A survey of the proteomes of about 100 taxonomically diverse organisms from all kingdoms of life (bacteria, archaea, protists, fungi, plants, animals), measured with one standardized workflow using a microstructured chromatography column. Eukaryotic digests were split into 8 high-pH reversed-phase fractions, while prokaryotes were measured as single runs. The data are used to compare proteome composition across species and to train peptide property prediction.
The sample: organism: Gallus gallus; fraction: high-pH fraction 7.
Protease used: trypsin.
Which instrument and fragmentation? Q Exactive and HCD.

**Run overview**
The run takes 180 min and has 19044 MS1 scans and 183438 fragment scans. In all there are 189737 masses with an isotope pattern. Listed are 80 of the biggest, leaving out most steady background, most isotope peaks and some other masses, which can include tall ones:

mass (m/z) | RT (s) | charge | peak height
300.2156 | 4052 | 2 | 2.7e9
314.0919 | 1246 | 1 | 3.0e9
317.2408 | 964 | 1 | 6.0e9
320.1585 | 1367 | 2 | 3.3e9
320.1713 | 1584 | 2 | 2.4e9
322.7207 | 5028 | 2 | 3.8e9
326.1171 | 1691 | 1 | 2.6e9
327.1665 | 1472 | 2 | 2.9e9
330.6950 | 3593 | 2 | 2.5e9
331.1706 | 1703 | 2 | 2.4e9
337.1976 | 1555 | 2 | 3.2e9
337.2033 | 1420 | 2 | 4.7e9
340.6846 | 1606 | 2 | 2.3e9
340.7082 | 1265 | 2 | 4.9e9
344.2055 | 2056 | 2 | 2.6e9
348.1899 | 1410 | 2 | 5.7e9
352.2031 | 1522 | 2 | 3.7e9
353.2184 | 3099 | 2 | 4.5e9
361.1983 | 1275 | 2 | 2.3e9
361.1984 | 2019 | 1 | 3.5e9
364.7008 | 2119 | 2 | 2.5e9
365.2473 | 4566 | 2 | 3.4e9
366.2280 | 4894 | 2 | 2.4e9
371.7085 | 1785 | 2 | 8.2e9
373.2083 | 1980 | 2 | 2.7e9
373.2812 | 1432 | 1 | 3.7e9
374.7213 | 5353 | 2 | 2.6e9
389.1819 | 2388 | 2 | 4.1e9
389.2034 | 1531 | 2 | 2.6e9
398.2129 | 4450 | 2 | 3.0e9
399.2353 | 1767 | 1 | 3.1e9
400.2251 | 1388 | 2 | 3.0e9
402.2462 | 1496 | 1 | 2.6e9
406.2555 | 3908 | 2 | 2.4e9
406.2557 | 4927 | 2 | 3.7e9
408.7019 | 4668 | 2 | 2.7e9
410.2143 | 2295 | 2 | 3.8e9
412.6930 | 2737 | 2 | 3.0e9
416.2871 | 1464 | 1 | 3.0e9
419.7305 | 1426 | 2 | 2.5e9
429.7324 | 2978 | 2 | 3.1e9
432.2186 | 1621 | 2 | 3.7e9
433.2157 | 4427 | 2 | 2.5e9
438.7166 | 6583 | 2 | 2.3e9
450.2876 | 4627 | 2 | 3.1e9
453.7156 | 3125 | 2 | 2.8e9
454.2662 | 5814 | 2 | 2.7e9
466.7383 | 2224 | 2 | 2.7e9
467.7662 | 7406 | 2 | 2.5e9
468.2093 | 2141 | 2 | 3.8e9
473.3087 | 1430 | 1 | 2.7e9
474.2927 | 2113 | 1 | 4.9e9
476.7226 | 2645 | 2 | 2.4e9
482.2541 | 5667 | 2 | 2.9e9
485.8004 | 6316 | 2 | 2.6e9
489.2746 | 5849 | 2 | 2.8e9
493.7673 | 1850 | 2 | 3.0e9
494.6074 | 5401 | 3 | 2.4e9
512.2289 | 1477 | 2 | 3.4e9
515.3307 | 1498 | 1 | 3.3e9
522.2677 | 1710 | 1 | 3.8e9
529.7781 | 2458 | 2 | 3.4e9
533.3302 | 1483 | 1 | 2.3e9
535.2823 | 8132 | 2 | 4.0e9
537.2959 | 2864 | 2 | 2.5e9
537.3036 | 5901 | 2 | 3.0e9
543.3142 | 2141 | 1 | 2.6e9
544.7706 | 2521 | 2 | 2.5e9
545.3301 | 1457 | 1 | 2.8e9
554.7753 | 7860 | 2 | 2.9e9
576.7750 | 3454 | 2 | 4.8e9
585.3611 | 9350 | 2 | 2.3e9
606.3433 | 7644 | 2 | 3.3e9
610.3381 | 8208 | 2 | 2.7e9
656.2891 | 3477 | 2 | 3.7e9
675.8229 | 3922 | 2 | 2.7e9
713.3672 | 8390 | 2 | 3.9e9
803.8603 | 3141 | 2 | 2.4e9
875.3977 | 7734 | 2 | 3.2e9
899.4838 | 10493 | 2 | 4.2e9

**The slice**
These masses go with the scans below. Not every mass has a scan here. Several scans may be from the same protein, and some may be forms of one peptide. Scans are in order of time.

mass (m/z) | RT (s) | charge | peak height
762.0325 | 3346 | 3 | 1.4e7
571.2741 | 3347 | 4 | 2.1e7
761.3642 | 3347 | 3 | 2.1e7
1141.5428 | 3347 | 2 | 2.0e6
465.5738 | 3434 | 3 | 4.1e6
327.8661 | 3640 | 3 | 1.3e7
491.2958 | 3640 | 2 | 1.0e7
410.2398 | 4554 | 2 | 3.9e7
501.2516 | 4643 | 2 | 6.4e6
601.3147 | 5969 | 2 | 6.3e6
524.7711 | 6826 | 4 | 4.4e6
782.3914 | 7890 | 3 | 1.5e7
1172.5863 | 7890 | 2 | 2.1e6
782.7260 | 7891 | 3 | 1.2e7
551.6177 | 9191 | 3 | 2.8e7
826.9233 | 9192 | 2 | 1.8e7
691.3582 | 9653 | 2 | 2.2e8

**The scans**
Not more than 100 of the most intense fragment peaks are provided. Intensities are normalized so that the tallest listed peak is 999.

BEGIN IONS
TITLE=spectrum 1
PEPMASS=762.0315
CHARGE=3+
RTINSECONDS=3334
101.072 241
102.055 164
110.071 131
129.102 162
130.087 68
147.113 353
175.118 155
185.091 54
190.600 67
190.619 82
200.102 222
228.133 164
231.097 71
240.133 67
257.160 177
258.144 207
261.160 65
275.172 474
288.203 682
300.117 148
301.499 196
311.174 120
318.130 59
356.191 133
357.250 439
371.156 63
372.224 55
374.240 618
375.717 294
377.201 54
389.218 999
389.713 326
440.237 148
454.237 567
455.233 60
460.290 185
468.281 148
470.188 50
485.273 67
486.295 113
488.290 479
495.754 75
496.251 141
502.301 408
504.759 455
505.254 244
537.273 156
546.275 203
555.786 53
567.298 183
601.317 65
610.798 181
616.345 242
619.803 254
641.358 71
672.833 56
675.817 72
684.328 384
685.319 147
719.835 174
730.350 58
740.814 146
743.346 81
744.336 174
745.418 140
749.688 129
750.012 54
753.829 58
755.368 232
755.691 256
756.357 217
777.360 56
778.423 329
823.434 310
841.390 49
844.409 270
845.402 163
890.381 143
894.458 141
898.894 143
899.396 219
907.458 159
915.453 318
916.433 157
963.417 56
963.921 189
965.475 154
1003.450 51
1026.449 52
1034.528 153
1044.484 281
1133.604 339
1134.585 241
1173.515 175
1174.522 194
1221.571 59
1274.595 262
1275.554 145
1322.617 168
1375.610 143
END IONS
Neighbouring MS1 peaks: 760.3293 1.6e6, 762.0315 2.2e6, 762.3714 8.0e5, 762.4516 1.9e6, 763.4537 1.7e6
Peptide matches:
* LIREEHETTEEANEDEPIK picked at isotope +2 (very strong)
Source protein: Transcription elongation regulator 1 (TCERG1, A0A8V0YLI3)
Annotation:
- 102.055: imm E
- 110.071: imm H
- 129.102: y1-18
- 130.087: y1-17
- 147.113: y1
- 357.250: y3
- 389.713: b6^2+
- 454.237: b7^2+
- 468.281: y4-18
- 486.295: y4
- 495.754: b8-18^2+
- 496.251: b8-17^2+
- 504.759: b8^2+
- 546.275: b9-18^2+
- 601.317: y5
- 610.798: b10-18^2+
- 619.803: b10^2+
- 641.358: b5
- 675.817: b11-17^2+
- 684.328: b11^2+
- 719.835: b12^2+
- 730.350: y6
- 744.336: y13-17^2+
- 755.368: parent-18^3+
- 755.691: parent-17^3+
- 778.423: b6
- 841.390: b14^2+
- 844.409: y7
- 890.381: b15-17^2+
- 898.894: b15^2+
- 899.396: b15^2+ 13C
- 907.458: b7
- 915.453: y8
- 963.417: b16^2+
- 963.921: b16^2+ 13C
- 1003.450: b17-17^2+
- 1044.484: y9
- 1173.515: y10
- 1174.522: y10 13C
- 1221.571: b10-17
- 1274.595: y11
- 1375.610: y12

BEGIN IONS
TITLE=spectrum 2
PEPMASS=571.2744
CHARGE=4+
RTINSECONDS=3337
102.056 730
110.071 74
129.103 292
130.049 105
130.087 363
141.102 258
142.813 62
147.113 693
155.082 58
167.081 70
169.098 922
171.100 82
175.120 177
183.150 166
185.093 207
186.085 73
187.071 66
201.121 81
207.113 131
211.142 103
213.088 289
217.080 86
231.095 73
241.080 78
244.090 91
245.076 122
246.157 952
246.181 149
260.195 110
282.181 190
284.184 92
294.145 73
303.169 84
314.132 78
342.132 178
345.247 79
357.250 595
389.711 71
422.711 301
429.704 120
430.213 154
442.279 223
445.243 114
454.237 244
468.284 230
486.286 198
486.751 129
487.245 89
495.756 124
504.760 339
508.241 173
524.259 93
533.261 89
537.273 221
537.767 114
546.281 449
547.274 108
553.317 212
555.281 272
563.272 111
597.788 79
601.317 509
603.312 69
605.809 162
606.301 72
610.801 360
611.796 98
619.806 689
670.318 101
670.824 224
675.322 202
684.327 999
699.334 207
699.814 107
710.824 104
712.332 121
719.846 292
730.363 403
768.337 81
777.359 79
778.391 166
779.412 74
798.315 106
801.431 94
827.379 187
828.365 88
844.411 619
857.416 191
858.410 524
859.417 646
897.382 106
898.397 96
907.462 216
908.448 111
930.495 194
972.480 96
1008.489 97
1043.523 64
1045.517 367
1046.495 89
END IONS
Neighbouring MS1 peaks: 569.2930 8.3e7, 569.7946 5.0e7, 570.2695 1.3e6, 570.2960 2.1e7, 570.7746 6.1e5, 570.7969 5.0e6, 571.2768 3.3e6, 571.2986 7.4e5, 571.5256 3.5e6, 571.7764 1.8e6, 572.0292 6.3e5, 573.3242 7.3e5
Peptide matches:
* LIREEHETTEEANEDEPIK (very strong)
Source protein: Transcription elongation regulator 1 (TCERG1, A0A8V0YLI3)
Annotation:
- 102.056: imm E
- 110.071: imm H
- 129.103: y1-18
- 130.087: y1-17
- 147.113: y1
- 183.150: int. PI-28
- 211.142: int. PI
- 217.080: int. ED-28
- 245.076: int. ED
- 260.195: y2
- 342.132: int. DEP
- 357.250: y3
- 389.711: b6^2+
- 422.711: y7^2+
- 454.237: b7^2+
- 468.284: y4-18
- 486.286: y4
- 495.756: b8-18^2+
- 504.760: b8^2+
- 546.281: b9-18^2+
- 555.281: b9^2+
- 601.317: y5
- 610.801: b10-18^2+
- 619.806: b10^2+
- 675.322: b11-18^2+
- 684.327: b11^2+
- 719.846: b12^2+
- 730.363: y6
- 827.379: y7-17
- 844.411: y7
- 907.462: b7

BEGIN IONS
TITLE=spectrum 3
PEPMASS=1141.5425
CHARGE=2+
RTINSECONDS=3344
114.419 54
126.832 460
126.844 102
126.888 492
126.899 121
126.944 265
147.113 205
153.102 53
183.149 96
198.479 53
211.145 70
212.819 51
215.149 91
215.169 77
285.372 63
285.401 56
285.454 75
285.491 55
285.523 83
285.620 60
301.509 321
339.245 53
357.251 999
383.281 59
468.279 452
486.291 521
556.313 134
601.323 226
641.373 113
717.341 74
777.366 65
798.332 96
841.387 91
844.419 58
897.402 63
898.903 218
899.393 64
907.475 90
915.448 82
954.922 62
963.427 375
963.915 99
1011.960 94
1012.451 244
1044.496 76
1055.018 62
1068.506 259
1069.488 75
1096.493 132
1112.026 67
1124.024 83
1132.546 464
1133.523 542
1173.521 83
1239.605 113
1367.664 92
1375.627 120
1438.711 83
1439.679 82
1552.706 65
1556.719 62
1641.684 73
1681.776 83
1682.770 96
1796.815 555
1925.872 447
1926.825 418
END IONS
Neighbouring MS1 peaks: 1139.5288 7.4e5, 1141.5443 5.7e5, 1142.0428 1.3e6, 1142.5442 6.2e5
The same neutral mass as scan 2, in a different charge state and at about the same time. Recurring here: that scan's b7, y1, y3, y4, y5 and y7.
Peptide matches:
* LIREEHETTEEANEDEPIK (very strong)
Source protein: Transcription elongation regulator 1 (TCERG1, A0A8V0YLI3)
Annotation:
- 147.113: y1
- 183.149: int. PI-28
- 211.145: int. PI
- 357.251: y3
- 383.281: b3
- 468.279: y4-18
- 486.291: y4
- 601.323: y5
- 641.373: b5
- 841.387: b14^2+
- 844.419: y7
- 898.903: b15^2+
- 907.475: b7
- 915.448: y8
- 954.922: b16-17^2+
- 963.427: b16^2+
- 1011.960: b17^2+
- 1044.496: y9
- 1068.506: b18^2+
- 1132.546: parent-18^2+
- 1173.521: y10
- 1367.664: b11
- 1375.627: y12
- 1438.711: b12
- 1552.706: b13
- 1681.776: b14
- 1682.770: b14 13C
- 1796.815: b15
- 1925.872: b16

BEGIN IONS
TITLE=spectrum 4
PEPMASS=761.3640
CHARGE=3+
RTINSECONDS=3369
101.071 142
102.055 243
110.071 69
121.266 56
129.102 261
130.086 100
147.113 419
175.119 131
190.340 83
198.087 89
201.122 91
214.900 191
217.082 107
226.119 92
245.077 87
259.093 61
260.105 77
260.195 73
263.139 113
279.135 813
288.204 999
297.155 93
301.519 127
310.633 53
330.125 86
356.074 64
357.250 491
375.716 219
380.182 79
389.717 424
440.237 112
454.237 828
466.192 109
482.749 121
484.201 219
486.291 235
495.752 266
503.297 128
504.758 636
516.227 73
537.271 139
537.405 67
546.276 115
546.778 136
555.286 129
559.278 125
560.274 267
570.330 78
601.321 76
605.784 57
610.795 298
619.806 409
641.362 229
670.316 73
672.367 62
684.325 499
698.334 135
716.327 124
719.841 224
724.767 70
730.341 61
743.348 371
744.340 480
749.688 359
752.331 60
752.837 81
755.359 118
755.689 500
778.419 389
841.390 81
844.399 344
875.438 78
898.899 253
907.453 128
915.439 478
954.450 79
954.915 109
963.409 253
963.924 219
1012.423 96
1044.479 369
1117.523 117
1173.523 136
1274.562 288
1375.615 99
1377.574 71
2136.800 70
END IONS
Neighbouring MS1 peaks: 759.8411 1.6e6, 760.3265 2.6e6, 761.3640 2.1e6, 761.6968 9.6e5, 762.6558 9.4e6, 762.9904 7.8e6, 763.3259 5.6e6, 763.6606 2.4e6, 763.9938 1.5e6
The same neutral mass as scan 3, at another charge and at about the same time. Shared peaks include that scan's y1, y3, y4, y5, y8, y9, y10 and y12.
Peptide matches:
* LIREEHETTEEANEDEPIK (very strong)
Source protein: Transcription elongation regulator 1 (TCERG1, A0A8V0YLI3)
Annotation:
- 102.055: imm E
- 110.071: imm H
- 129.102: y1-18
- 130.086: y1-17
- 147.113: y1
- 217.082: int. ED-28
- 245.077: int. ED
- 259.093: int. EE
- 260.195: y2
- 357.250: y3
- 389.717: b6^2+
- 454.237: b7^2+
- 486.291: y4
- 495.752: b8-18^2+
- 504.758: b8^2+
- 546.276: b9-18^2+
- 546.778: b9-17^2+
- 555.286: b9^2+
- 601.321: y5
- 610.795: b10-18^2+
- 619.806: b10^2+
- 641.362: b5
- 684.325: b11^2+
- 719.841: b12^2+
- 752.837: y13^2+
- 755.359: parent-18^3+
- 755.689: parent-17^3+
- 778.419: b6
- 841.390: b14^2+
- 844.399: y7
- 898.899: b15^2+
- 907.453: b7
- 915.439: y8
- 954.915: b16-17^2+
- 963.409: b16^2+
- 1044.479: y9
- 1173.523: y10
- 1274.562: y11
- 1375.615: y12

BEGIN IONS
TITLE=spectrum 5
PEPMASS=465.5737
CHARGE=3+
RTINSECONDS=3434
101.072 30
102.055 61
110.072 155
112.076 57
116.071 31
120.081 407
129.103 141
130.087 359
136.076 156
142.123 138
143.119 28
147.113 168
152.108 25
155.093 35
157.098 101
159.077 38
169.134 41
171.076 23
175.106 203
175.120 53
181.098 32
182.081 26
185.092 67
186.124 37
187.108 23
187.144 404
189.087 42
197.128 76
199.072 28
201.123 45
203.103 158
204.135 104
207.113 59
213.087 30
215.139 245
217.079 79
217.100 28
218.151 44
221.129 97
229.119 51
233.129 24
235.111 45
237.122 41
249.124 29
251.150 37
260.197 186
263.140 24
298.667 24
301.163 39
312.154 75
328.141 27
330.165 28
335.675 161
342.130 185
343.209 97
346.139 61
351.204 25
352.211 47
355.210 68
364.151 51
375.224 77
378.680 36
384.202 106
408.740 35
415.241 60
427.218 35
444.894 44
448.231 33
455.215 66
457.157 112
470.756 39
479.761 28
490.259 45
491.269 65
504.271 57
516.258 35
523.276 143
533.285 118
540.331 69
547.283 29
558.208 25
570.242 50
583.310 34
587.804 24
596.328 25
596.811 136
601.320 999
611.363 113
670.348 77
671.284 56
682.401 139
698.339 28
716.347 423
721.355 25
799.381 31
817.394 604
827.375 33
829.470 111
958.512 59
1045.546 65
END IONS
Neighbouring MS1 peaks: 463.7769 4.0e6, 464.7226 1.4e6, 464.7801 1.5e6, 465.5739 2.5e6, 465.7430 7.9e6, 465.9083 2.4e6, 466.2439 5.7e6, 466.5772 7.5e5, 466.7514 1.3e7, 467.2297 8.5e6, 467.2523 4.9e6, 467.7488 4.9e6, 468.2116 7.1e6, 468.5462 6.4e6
Peptide matches:
* TTFSEFAAK(+57.02)HAK (strong)
Source protein: Transcription elongation regulator 1 (TCERG1, A0A8V0YLI3)
Annotation:
- 102.055: imm E
- 110.072: imm H
- 120.081: imm F
- 129.103: y1-18
- 130.087: y1-17
- 147.113: y1
- 175.106: a2
- 185.092: b2-18
- 201.123: y2-17
- 203.103: b2
- 218.151: y2
- 346.139: int. FSE-18
- 355.210: y3
- 364.151: int. FSE
- 415.241: y7^2+
- 470.756: y8-18^2+
- 479.761: y8^2+
- 523.276: y9^2+
- 540.331: y4
- 587.804: y10-18^2+
- 596.811: y10^2+
- 611.363: y5
- 682.401: y6
- 829.470: y7
- 958.512: y8
- 1045.546: y9

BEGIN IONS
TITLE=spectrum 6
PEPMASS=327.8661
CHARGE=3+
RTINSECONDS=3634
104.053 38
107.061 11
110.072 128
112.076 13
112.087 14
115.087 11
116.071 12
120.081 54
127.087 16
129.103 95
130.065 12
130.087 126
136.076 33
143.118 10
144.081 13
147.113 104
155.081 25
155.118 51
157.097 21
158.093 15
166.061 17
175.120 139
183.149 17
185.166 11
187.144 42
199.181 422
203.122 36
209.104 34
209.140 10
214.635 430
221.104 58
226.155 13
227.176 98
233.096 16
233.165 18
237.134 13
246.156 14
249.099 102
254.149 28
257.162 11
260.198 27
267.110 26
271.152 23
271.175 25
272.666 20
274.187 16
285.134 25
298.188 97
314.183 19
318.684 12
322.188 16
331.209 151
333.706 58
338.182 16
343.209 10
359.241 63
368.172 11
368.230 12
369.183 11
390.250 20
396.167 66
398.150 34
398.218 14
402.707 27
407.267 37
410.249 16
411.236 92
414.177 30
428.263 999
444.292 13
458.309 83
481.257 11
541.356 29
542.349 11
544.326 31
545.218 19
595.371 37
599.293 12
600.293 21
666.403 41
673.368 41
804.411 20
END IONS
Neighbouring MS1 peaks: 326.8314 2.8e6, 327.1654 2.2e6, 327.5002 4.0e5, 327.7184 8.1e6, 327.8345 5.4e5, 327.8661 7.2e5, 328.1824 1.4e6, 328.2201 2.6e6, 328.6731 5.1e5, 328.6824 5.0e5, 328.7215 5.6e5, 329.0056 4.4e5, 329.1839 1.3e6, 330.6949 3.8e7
Peptide matches:
* TTLAHVIAR (very strong)
Source protein: Chromosome transmission fidelity protein 18 homolog (CHTF18, Q8WVB6, Homo sapiens)
Annotation:
- 110.072: imm H
- 112.087: imm R-17
- 158.093: y1-17
- 175.120: y1
- 246.156: y2
- 298.188: y5^2+
- 322.188: parent-17^3+
- 333.706: y6^2+
- 359.241: y3
- 390.250: y7^2+
- 458.309: y4
- 595.371: y5
- 666.403: y6

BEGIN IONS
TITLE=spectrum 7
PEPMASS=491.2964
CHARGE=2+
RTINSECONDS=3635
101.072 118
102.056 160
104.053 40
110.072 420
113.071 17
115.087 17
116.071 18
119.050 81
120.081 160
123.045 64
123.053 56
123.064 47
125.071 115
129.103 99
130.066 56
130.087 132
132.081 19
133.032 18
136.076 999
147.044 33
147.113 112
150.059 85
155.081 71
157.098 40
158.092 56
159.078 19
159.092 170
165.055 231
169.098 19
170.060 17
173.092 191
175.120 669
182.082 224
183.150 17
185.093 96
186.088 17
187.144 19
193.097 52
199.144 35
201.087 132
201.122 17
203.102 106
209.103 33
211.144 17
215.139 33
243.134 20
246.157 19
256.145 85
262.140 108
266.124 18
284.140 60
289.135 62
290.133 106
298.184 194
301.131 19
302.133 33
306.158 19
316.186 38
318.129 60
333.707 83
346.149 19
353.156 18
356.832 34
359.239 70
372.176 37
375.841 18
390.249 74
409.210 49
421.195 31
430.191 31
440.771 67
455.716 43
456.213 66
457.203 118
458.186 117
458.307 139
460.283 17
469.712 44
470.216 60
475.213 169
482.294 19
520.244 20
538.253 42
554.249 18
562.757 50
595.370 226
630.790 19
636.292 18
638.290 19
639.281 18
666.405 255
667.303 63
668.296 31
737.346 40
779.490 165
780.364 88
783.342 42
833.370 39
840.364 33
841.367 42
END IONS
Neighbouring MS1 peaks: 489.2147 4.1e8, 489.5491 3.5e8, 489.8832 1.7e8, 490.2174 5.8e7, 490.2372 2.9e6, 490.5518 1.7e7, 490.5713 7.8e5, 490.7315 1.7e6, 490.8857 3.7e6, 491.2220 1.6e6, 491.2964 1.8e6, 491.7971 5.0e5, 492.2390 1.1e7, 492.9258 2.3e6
Same neutral mass as scan 6, at another charge and at about the same time. Recurring here: scan 6's y2, y3, y4, y5, y5^2+, y6, y6^2+ and y7^2+.
Peptide matches:
* TTLAHVIAR (very strong)
Source protein: Chromosome transmission fidelity protein 18 homolog (CHTF18, Q8WVB6, Homo sapiens)
Annotation:
- 110.072: imm H
- 158.092: y1-17
- 175.120: y1
- 185.093: b2-18
- 203.102: b2
- 246.157: y2
- 298.184: y5^2+
- 316.186: b3
- 333.707: y6^2+
- 359.239: y3
- 390.249: y7^2+
- 440.771: y8^2+
- 458.307: y4
- 482.294: parent-18^2+
- 595.370: y5
- 666.405: y6
- 779.490: y7

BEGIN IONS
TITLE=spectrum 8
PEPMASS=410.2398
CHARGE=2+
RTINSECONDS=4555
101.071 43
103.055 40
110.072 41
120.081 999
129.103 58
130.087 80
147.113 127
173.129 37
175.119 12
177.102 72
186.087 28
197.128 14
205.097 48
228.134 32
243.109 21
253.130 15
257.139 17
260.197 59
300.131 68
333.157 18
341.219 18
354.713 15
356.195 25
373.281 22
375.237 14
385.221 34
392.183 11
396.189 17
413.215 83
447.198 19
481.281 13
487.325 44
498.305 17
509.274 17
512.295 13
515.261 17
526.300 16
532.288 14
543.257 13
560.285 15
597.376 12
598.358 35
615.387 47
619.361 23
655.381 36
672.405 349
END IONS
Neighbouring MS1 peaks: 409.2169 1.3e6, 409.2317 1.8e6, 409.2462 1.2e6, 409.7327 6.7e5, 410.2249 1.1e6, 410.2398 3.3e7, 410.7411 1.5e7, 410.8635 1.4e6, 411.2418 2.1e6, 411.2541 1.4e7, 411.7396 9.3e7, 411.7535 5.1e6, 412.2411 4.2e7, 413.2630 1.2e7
Peptide matches:
* FGQNLIK (very strong)
Source protein: Bis(5'-adenosyl)-triphosphatase (FHIT, A0A8V0Z9S7)
Annotation:
- 101.071: imm Q
- 120.081: imm F
- 129.103: y1-18
- 130.087: y1-17
- 147.113: y1
- 177.102: a2
- 186.087: int. GQ
- 205.097: b2
- 228.134: int. NL
- 243.109: int. QN
- 260.197: y2
- 300.131: int. GQN
- 333.157: b3
- 341.219: int. NLI
- 356.195: int. QNL
- 373.281: y3
- 413.215: int. GQNL
- 447.198: b4
- 487.325: y4
- 532.288: a5
- 543.257: b5-17
- 560.285: b5
- 598.358: y5-17
- 615.387: y5
- 655.381: y6-17
- 672.405: y6

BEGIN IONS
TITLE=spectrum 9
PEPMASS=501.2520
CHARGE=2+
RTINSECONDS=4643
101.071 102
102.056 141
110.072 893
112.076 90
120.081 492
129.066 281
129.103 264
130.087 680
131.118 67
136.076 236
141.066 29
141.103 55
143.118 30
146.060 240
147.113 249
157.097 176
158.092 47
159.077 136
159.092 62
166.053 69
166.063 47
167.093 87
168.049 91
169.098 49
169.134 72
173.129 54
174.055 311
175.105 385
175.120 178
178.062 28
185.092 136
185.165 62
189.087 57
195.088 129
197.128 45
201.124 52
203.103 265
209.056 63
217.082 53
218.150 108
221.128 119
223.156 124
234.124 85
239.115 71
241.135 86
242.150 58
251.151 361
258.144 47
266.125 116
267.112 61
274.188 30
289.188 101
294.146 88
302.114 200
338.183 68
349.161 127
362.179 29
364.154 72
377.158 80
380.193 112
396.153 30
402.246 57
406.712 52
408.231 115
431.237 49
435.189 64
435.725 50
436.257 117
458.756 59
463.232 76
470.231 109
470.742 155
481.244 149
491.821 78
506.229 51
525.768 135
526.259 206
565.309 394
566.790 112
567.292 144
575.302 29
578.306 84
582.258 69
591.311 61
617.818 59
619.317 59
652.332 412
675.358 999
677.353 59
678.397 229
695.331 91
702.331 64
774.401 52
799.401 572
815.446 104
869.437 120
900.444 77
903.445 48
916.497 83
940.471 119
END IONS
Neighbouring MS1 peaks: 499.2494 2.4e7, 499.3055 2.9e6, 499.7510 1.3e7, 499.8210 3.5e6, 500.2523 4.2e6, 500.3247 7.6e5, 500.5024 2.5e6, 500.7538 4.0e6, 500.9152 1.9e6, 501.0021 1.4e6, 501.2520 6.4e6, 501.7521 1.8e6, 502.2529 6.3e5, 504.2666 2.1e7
Compared with scan 5, this peptide measures about 393.21 Da lighter. The peaks in common include scan 5's b2, y1 and y2. Moved by the same mass: that scan's y6 to 289.188 (y3 here), y7 to 436.257 (y4 here), y9 to 652.332 (y6 here).
Peptide matches:
* TTFSEFAAK (very strong)
Source protein: Transcription elongation regulator 1 (TCERG1, A0A8V0YLI3)
Annotation:
- 102.056: imm E
- 120.081: imm F
- 129.103: y1-18
- 130.087: y1-17
- 147.113: y1
- 185.092: b2-18
- 201.124: y2-17
- 203.103: b2
- 218.150: y2
- 289.188: y3
- 364.154: int. FSE
- 435.189: int. SEFA
- 436.257: y4
- 652.332: y6
- 799.401: y7
- 900.444: y8

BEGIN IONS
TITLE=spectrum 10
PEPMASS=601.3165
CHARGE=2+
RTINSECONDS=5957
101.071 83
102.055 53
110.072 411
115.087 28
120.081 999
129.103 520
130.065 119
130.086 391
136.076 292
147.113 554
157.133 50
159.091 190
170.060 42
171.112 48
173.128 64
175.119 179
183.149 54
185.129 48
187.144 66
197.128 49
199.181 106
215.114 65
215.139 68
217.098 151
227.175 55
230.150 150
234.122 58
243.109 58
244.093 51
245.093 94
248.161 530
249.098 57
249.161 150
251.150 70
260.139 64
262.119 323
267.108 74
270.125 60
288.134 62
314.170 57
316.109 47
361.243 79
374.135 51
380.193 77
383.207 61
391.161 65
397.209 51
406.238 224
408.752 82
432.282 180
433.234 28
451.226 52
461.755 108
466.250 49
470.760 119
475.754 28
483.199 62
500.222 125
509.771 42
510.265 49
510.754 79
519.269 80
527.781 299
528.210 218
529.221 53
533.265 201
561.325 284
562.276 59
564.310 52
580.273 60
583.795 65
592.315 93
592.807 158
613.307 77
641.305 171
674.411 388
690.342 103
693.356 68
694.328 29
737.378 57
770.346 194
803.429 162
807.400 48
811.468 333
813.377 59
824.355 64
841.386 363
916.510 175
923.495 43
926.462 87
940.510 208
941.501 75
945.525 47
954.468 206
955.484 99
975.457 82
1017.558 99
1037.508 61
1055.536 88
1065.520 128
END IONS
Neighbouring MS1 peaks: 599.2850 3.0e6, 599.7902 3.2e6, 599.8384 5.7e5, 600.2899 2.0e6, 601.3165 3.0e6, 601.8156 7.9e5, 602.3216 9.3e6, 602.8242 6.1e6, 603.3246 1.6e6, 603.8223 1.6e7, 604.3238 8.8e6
Peptide matches:
* FNEHIEALTK (very strong)
Source protein: Transcription elongation regulator 1 (TCERG1, A0A8V0YLI3)
Annotation:
- 102.055: imm E
- 110.072: imm H
- 120.081: imm F
- 129.103: y1-18
- 130.086: y1-17
- 147.113: y1
- 157.133: int. AL-28
- 185.129: int. AL
- 187.144: int. LT-28
- 197.128: int. LT-18
- 215.139: int. LT
- 230.150: y2-18
- 234.122: a2
- 244.093: int. NE
- 245.093: b2-17
- 248.161: y2
- 249.098: int. EH-18
- 251.150: int. HI
- 262.119: b2
- 267.108: int. EH
- 314.170: int. IEA
- 361.243: y3
- 374.135: b3-17
- 380.193: int. EHI
- 391.161: b3
- 406.238: y7^2+
- 432.282: y4
- 461.755: y8-18^2+
- 470.760: y8^2+
- 519.269: y9-17^2+
- 527.781: y9^2+
- 561.325: y5
- 592.315: parent-18^2+
- 592.807: parent-17^2+
- 613.307: a5
- 641.305: b5
- 674.411: y6
- 770.346: b6
- 811.468: y7
- 824.355: b7-17
- 841.386: b7
- 940.510: y8
- 954.468: b8
- 1037.508: b9-18

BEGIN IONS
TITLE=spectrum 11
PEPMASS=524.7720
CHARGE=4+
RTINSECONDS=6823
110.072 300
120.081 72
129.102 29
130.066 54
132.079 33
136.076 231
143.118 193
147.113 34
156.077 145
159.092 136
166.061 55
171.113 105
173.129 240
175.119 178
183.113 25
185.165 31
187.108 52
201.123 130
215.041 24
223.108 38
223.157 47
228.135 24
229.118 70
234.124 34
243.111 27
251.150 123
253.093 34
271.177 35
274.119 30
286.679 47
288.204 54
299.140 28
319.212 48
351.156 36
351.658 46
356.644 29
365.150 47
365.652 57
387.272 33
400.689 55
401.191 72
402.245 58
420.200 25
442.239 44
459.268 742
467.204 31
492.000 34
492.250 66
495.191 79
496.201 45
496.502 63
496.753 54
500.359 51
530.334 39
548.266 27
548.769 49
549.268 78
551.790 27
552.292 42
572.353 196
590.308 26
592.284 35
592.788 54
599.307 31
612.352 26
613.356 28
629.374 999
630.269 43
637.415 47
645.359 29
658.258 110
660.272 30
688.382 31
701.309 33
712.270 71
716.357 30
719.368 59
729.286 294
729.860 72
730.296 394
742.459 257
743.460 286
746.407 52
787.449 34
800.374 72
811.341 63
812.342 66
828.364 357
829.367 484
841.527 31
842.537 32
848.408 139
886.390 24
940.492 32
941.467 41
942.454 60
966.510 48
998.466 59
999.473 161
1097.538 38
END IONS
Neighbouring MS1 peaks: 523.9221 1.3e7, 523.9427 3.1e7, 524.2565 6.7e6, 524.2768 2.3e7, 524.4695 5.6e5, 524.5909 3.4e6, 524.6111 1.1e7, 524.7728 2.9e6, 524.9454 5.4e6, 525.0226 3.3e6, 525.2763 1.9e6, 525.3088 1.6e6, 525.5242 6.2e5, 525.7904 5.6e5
Peptide matches:
* LHVEVSPHAWGHTDELLR (strong)
Source protein: AarF domain containing kinase 2 (ADCK2, F1P1M5)
Annotation:
- 110.072: imm H
- 159.092: imm W
- 175.119: y1
- 223.157: a2
- 251.150: b2
- 271.177: y2-17
- 288.204: y2
- 442.239: y7^2+
- 496.502: y17^4+
- 496.753: y17^4+ 13C
- 530.334: y4
- 590.308: y10-18^2+
- 599.307: y10^2+
- 645.359: y5
- 716.357: y12^2+
- 746.407: y6
- 848.408: b15^2+
- 940.492: y8
Probable second peptide in the scan: NQDHYAVLGLGNIR/3 at m/z 523.94, with b2 243.111, y3 402.245, y4 459.268, y5 572.353, y6 629.374, b5 658.258, y7 742.459, b7 828.364, y8 841.527

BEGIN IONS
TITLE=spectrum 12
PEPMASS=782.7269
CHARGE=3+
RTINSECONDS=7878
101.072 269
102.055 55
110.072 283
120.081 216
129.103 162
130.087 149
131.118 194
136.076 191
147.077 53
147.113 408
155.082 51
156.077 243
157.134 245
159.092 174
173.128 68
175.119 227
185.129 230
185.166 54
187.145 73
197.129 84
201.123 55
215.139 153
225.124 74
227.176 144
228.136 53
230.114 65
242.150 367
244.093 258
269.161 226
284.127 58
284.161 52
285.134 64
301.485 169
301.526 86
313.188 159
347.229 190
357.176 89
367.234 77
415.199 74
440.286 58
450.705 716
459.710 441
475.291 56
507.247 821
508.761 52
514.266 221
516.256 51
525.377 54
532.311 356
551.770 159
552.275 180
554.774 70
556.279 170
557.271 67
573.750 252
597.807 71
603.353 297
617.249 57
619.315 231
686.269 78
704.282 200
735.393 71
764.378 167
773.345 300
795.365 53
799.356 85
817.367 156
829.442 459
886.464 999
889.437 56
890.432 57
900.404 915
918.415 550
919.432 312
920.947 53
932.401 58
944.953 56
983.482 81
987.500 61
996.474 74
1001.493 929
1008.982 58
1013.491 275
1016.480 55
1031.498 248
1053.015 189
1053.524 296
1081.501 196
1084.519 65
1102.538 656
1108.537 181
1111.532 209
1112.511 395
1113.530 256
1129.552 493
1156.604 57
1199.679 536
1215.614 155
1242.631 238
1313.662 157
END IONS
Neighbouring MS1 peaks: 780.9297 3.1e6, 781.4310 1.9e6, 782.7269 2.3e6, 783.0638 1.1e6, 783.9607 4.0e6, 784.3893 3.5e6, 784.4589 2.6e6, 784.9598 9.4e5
Peptide matches:
* HFC(+57.02)ATSLTIAIQDGPEAGQTVK picked at isotope +2 (very strong)
Source protein: Bis(5'-adenosyl)-triphosphatase (FHIT, A0A8V0Z9S7)
Annotation:
- 101.072: imm Q
- 102.055: imm E
- 110.072: imm H
- 120.081: imm F
- 129.103: y1-18
- 130.087: y1-17
- 147.113: y1
- 155.082: int. GP
- 157.134: int. IA-28
- 173.128: int. SL-28
- 185.129: int. IA
- 187.145: int. LT-28
- 197.129: int. LT-18
- 201.123: int. SL
- 215.139: int. LT
- 230.114: int. QT
- 242.150: int. IQ
- 244.093: int. QD
- 285.134: b2
- 313.188: int. AIQ
- 347.229: y3
- 357.176: int. IQD
- 450.705: b8-18^2+
- 459.710: b8^2+
- 475.291: y4
- 507.247: b9-18^2+
- 516.256: b9^2+
- 532.311: y5
- 551.770: b10^2+
- 552.275: b10^2+ 13C
- 556.279: y11-18^2+
- 603.353: y6
- 617.249: b5
- 686.269: b6-18
- 704.282: b6
- 799.356: b7-18
- 817.367: b7
- 829.442: y8
- 886.464: y9
- 900.404: b8-18
- 918.415: b8
- 983.482: y10-18
- 1001.493: y10
- 1013.491: b9-18
- 1031.498: b9
- 1084.519: b10-18
- 1102.538: b10
- 1111.532: y11-18
- 1112.511: y11-17
- 1129.552: y11
- 1215.614: b11
- 1242.631: y12
- 1313.662: y13

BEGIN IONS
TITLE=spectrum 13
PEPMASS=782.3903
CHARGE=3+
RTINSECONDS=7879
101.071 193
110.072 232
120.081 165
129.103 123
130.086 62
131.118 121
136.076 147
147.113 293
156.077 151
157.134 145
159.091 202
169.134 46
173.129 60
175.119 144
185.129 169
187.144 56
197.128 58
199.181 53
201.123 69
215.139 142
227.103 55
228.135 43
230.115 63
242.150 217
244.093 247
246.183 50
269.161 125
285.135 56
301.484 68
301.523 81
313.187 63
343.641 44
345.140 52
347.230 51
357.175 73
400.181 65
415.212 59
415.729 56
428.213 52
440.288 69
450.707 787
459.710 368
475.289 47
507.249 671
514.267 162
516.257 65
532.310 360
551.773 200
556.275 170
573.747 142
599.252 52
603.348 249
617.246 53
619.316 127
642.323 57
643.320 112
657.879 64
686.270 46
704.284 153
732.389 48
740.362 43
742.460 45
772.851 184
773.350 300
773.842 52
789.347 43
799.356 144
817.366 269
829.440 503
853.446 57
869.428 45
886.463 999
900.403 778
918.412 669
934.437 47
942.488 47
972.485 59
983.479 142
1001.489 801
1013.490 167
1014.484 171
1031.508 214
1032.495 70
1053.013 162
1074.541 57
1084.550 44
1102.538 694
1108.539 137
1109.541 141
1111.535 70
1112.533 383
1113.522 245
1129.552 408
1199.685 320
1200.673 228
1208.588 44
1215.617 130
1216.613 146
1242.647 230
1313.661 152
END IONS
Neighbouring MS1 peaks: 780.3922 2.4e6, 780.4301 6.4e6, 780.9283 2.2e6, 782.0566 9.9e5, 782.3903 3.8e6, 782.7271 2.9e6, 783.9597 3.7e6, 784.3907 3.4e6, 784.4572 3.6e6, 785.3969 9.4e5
Peptide matches:
* HFC(+57.02)ATSLTIAIQDGPEAGQTVK picked at isotope +1 (very strong)
Source protein: Bis(5'-adenosyl)-triphosphatase (FHIT, A0A8V0Z9S7)
Annotation:
- 101.071: imm Q
- 110.072: imm H
- 120.081: imm F
- 129.103: y1-18
- 130.086: y1-17
- 147.113: y1
- 157.134: int. IA-28
- 173.129: int. SL-28
- 185.129: int. IA
- 187.144: int. LT-28
- 197.128: int. LT-18
- 201.123: int. SL
- 215.139: int. LT
- 227.103: int. PE
- 230.115: int. QT
- 242.150: int. IQ
- 244.093: int. QD
- 246.183: y2
- 285.135: b2
- 313.187: int. AIQ
- 343.641: b6-18^2+
- 347.230: y3
- 357.175: int. IQD
- 400.181: b7-18^2+
- 428.213: int. AIQD
- 450.707: b8-18^2+
- 459.710: b8^2+
- 475.289: y4
- 507.249: b9-18^2+
- 516.257: b9^2+
- 532.310: y5
- 551.773: b10^2+
- 556.275: y11-18^2+
- 603.348: y6
- 617.246: b5
- 686.270: b6-18
- 704.284: b6
- 732.389: y7
- 799.356: b7-18
- 817.366: b7
- 829.440: y8
- 869.428: y9-17
- 886.463: y9
- 900.403: b8-18
- 918.412: b8
- 983.479: y10-18
- 1001.489: y10
- 1013.490: b9-18
- 1031.508: b9
- 1074.541: a10
- 1102.538: b10
- 1111.535: y11-18
- 1112.533: y11-17
- 1129.552: y11
- 1215.617: b11
- 1216.613: b11 13C
- 1242.647: y12
- 1313.661: y13

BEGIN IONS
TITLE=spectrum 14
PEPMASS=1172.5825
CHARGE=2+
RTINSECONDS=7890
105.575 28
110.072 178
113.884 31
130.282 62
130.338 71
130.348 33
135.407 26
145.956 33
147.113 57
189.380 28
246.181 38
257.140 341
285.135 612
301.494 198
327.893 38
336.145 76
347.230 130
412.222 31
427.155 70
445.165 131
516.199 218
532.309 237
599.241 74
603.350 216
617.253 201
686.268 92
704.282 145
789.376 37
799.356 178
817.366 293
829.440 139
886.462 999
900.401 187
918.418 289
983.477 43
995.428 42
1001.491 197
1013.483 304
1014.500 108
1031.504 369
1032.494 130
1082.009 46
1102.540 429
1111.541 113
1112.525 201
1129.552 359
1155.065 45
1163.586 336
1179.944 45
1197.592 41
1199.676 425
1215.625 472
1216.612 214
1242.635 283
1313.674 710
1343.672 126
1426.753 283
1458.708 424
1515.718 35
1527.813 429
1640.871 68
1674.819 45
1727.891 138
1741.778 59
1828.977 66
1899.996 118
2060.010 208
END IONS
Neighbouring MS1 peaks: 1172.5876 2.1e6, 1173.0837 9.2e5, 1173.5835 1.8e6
Peptide matches:
* HFC(+57.02)ATSLTIAIQDGPEAGQTVK (very strong)
Source protein: Bis(5'-adenosyl)-triphosphatase (FHIT, A0A8V0Z9S7)
Annotation:
- 110.072: imm H
- 147.113: y1
- 246.181: y2
- 257.140: a2
- 285.135: b2
- 347.230: y3
- 427.155: b3-18
- 445.165: b3
- 516.199: b4
- 532.309: y5
- 599.241: b5-18
- 603.350: y6
- 617.253: b5
- 686.268: b6-18
- 704.282: b6
- 789.376: a7
- 799.356: b7-18
- 817.366: b7
- 829.440: y8
- 886.462: y9
- 900.401: b8-18
- 918.418: b8
- 983.477: y10-18
- 1001.491: y10
- 1013.483: b9-18
- 1031.504: b9
- 1102.540: b10
- 1111.541: y11-18
- 1112.525: y11-17
- 1129.552: y11
- 1163.586: parent-18^2+
- 1197.592: b11-18
- 1215.625: b11
- 1242.635: y12
- 1313.674: y13
- 1343.672: b12
- 1426.753: y14
- 1458.708: b13
- 1515.718: b14
- 1527.813: y15
- 1640.871: y16
- 1828.977: y18
- 1899.996: y19
- 2060.010: y20

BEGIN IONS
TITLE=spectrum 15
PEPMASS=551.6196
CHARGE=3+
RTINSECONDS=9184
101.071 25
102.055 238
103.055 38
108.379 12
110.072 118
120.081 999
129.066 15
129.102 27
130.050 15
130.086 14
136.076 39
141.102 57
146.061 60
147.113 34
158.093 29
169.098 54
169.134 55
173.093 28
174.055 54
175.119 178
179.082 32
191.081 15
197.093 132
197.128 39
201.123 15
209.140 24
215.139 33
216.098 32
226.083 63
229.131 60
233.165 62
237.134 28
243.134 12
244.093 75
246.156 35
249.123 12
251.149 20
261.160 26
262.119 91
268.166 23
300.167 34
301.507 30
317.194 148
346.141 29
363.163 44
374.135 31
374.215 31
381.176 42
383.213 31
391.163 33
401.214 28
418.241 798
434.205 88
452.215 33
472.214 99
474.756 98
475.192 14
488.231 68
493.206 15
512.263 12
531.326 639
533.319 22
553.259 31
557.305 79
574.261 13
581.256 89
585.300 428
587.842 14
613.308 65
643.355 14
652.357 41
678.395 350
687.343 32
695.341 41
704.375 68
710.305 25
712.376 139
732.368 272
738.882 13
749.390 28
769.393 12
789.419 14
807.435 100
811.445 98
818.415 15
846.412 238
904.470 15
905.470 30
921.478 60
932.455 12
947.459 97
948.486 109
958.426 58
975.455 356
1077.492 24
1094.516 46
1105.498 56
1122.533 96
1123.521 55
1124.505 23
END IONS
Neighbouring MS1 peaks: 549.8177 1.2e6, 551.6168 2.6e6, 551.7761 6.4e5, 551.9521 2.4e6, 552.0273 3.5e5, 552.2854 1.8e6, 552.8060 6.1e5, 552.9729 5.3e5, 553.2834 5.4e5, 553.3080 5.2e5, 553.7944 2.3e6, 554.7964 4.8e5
Peptide matches:
* DREALFNEFITAAR (very strong)
Source protein: Transcription elongation regulator 1 (TCERG1, A0A8V0YLI3)
Annotation:
- 102.055: imm E
- 120.081: imm F
- 158.093: y1-17
- 173.093: int. TA
- 175.119: y1
- 197.128: int. IT-18
- 215.139: int. IT
- 216.098: int. NE-28
- 226.083: int. NE-18
- 229.131: y2-17
- 233.165: int. LF-28
- 244.093: int. NE
- 246.156: y2
- 261.160: int. LF
- 262.119: int. FN
- 300.167: y3-17
- 317.194: y3
- 391.163: int. FNE
- 401.214: y4-17
- 418.241: y4
- 472.214: b4
- 488.231: b8^2+
- 531.326: y5
- 557.305: a5
- 585.300: b5
- 678.395: y6
- 695.341: b12-18^2+
- 704.375: a6
- 732.368: b6
- 807.435: y7
- 818.415: a7
- 846.412: b7
- 921.478: y8
- 947.459: a8
- 958.426: b8-17
- 975.455: b8
- 1105.498: b9-17
- 1122.533: b9

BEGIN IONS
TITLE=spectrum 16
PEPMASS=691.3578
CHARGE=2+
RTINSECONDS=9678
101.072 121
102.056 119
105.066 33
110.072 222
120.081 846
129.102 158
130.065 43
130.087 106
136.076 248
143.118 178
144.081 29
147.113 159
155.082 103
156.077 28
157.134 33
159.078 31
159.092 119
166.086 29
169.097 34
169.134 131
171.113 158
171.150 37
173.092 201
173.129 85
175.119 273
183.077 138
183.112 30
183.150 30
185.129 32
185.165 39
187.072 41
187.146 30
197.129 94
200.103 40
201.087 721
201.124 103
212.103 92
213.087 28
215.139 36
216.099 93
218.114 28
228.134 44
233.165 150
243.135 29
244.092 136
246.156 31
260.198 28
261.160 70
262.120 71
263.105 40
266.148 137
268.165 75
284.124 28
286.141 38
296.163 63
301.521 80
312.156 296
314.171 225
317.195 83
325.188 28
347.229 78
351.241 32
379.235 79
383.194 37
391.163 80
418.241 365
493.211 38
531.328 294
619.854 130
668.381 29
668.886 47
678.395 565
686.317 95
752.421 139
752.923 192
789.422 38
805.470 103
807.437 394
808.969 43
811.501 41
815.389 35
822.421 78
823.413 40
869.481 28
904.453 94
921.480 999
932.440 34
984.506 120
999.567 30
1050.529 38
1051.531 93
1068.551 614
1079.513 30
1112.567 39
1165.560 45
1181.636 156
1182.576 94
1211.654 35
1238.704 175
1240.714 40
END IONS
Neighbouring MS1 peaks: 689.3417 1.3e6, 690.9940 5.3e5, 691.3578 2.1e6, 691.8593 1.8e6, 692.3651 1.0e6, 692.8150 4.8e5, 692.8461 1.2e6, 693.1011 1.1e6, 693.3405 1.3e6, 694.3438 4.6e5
Compared with scan 15, the neutral mass is about 271.14 Da lighter. Shared peaks include scan 15's y1, y2, y3, y4, y5, y6, y7 and y8. Shifted by that mass: that scan's b5 to 314.171 (b3 here).
Peptide matches:
* EALFNEFITAAR (very strong)
Source protein: Transcription elongation regulator 1 (TCERG1, A0A8V0YLI3)
Annotation:
- 102.056: a1
- 120.081: imm F
- 157.134: int. AL-28
- 173.092: a2
- 175.119: y1
- 183.077: b2-18
- 185.129: int. AL
- 187.146: int. IT-28
- 197.129: int. IT-18
- 201.087: b2
- 215.139: int. IT
- 216.099: int. NE-28
- 233.165: int. LF-28
- 244.092: int. NE
- 246.156: y2
- 261.160: int. LF
- 262.120: int. FN
- 296.163: b3-18
- 314.171: b3
- 317.195: y3
- 391.163: int. FNE
- 418.241: y4
- 531.328: y5
- 678.395: y6
- 686.317: b6-18
- 789.422: y7-18
- 807.437: y7
- 904.453: y8-17
- 921.480: y8
- 1051.531: y9-17
- 1068.551: y9
- 1181.636: y10
Probable second peptide in the scan: GIVQDEFFVSLK/2 at m/z 691.37, with y1 147.113, b2 171.113, y2 260.198, y3 347.229, y7 869.481, y8 984.506, y9 1112.567

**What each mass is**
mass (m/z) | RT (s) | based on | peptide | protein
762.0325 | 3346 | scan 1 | LIREEHETTEEANEDEPIK picked at isotope +2 | TCERG1
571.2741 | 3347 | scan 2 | LIREEHETTEEANEDEPIK | TCERG1
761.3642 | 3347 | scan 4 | LIREEHETTEEANEDEPIK | TCERG1
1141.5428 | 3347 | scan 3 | LIREEHETTEEANEDEPIK | TCERG1
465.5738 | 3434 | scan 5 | TTFSEFAAK(+57.02)HAK | TCERG1
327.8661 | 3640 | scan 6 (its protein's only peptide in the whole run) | TTLAHVIAR | CHTF18 (rests on one peptide)
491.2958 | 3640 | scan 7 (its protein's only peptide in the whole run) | TTLAHVIAR | CHTF18 (rests on one peptide)
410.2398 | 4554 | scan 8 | FGQNLIK | FHIT
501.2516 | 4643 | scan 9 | TTFSEFAAK | TCERG1
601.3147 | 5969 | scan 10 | FNEHIEALTK | TCERG1
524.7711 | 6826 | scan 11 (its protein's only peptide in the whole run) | LHVEVSPHAWGHTDELLR | ADCK2 (rests on one peptide)
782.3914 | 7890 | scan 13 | HFC(+57.02)ATSLTIAIQDGPEAGQTVK picked at isotope +1 | FHIT
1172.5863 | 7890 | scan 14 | HFC(+57.02)ATSLTIAIQDGPEAGQTVK | FHIT
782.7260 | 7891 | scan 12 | HFC(+57.02)ATSLTIAIQDGPEAGQTVK picked at isotope +2 | FHIT
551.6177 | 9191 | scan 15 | DREALFNEFITAAR | TCERG1
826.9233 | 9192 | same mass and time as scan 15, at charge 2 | DREALFNEFITAAR | TCERG1
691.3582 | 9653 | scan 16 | EALFNEFITAAR | TCERG1

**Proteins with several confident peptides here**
- Scans 1, 2, 3, 4, 5, 9, 10, 15 and 16: 6 peptides of Transcription elongation regulator 1 (TCERG1, A0A8V0YLI3). These scans cover residues 503-521, 642-653, 665-678 and 843-852 of its 995 residues.
- Scans 8, 12, 13 and 14: 2 peptides of Bis(5'-adenosyl)-triphosphatase (FHIT, A0A8V0Z9S7). These scans cover residues 35-41 and 102-123 of its 179 residues.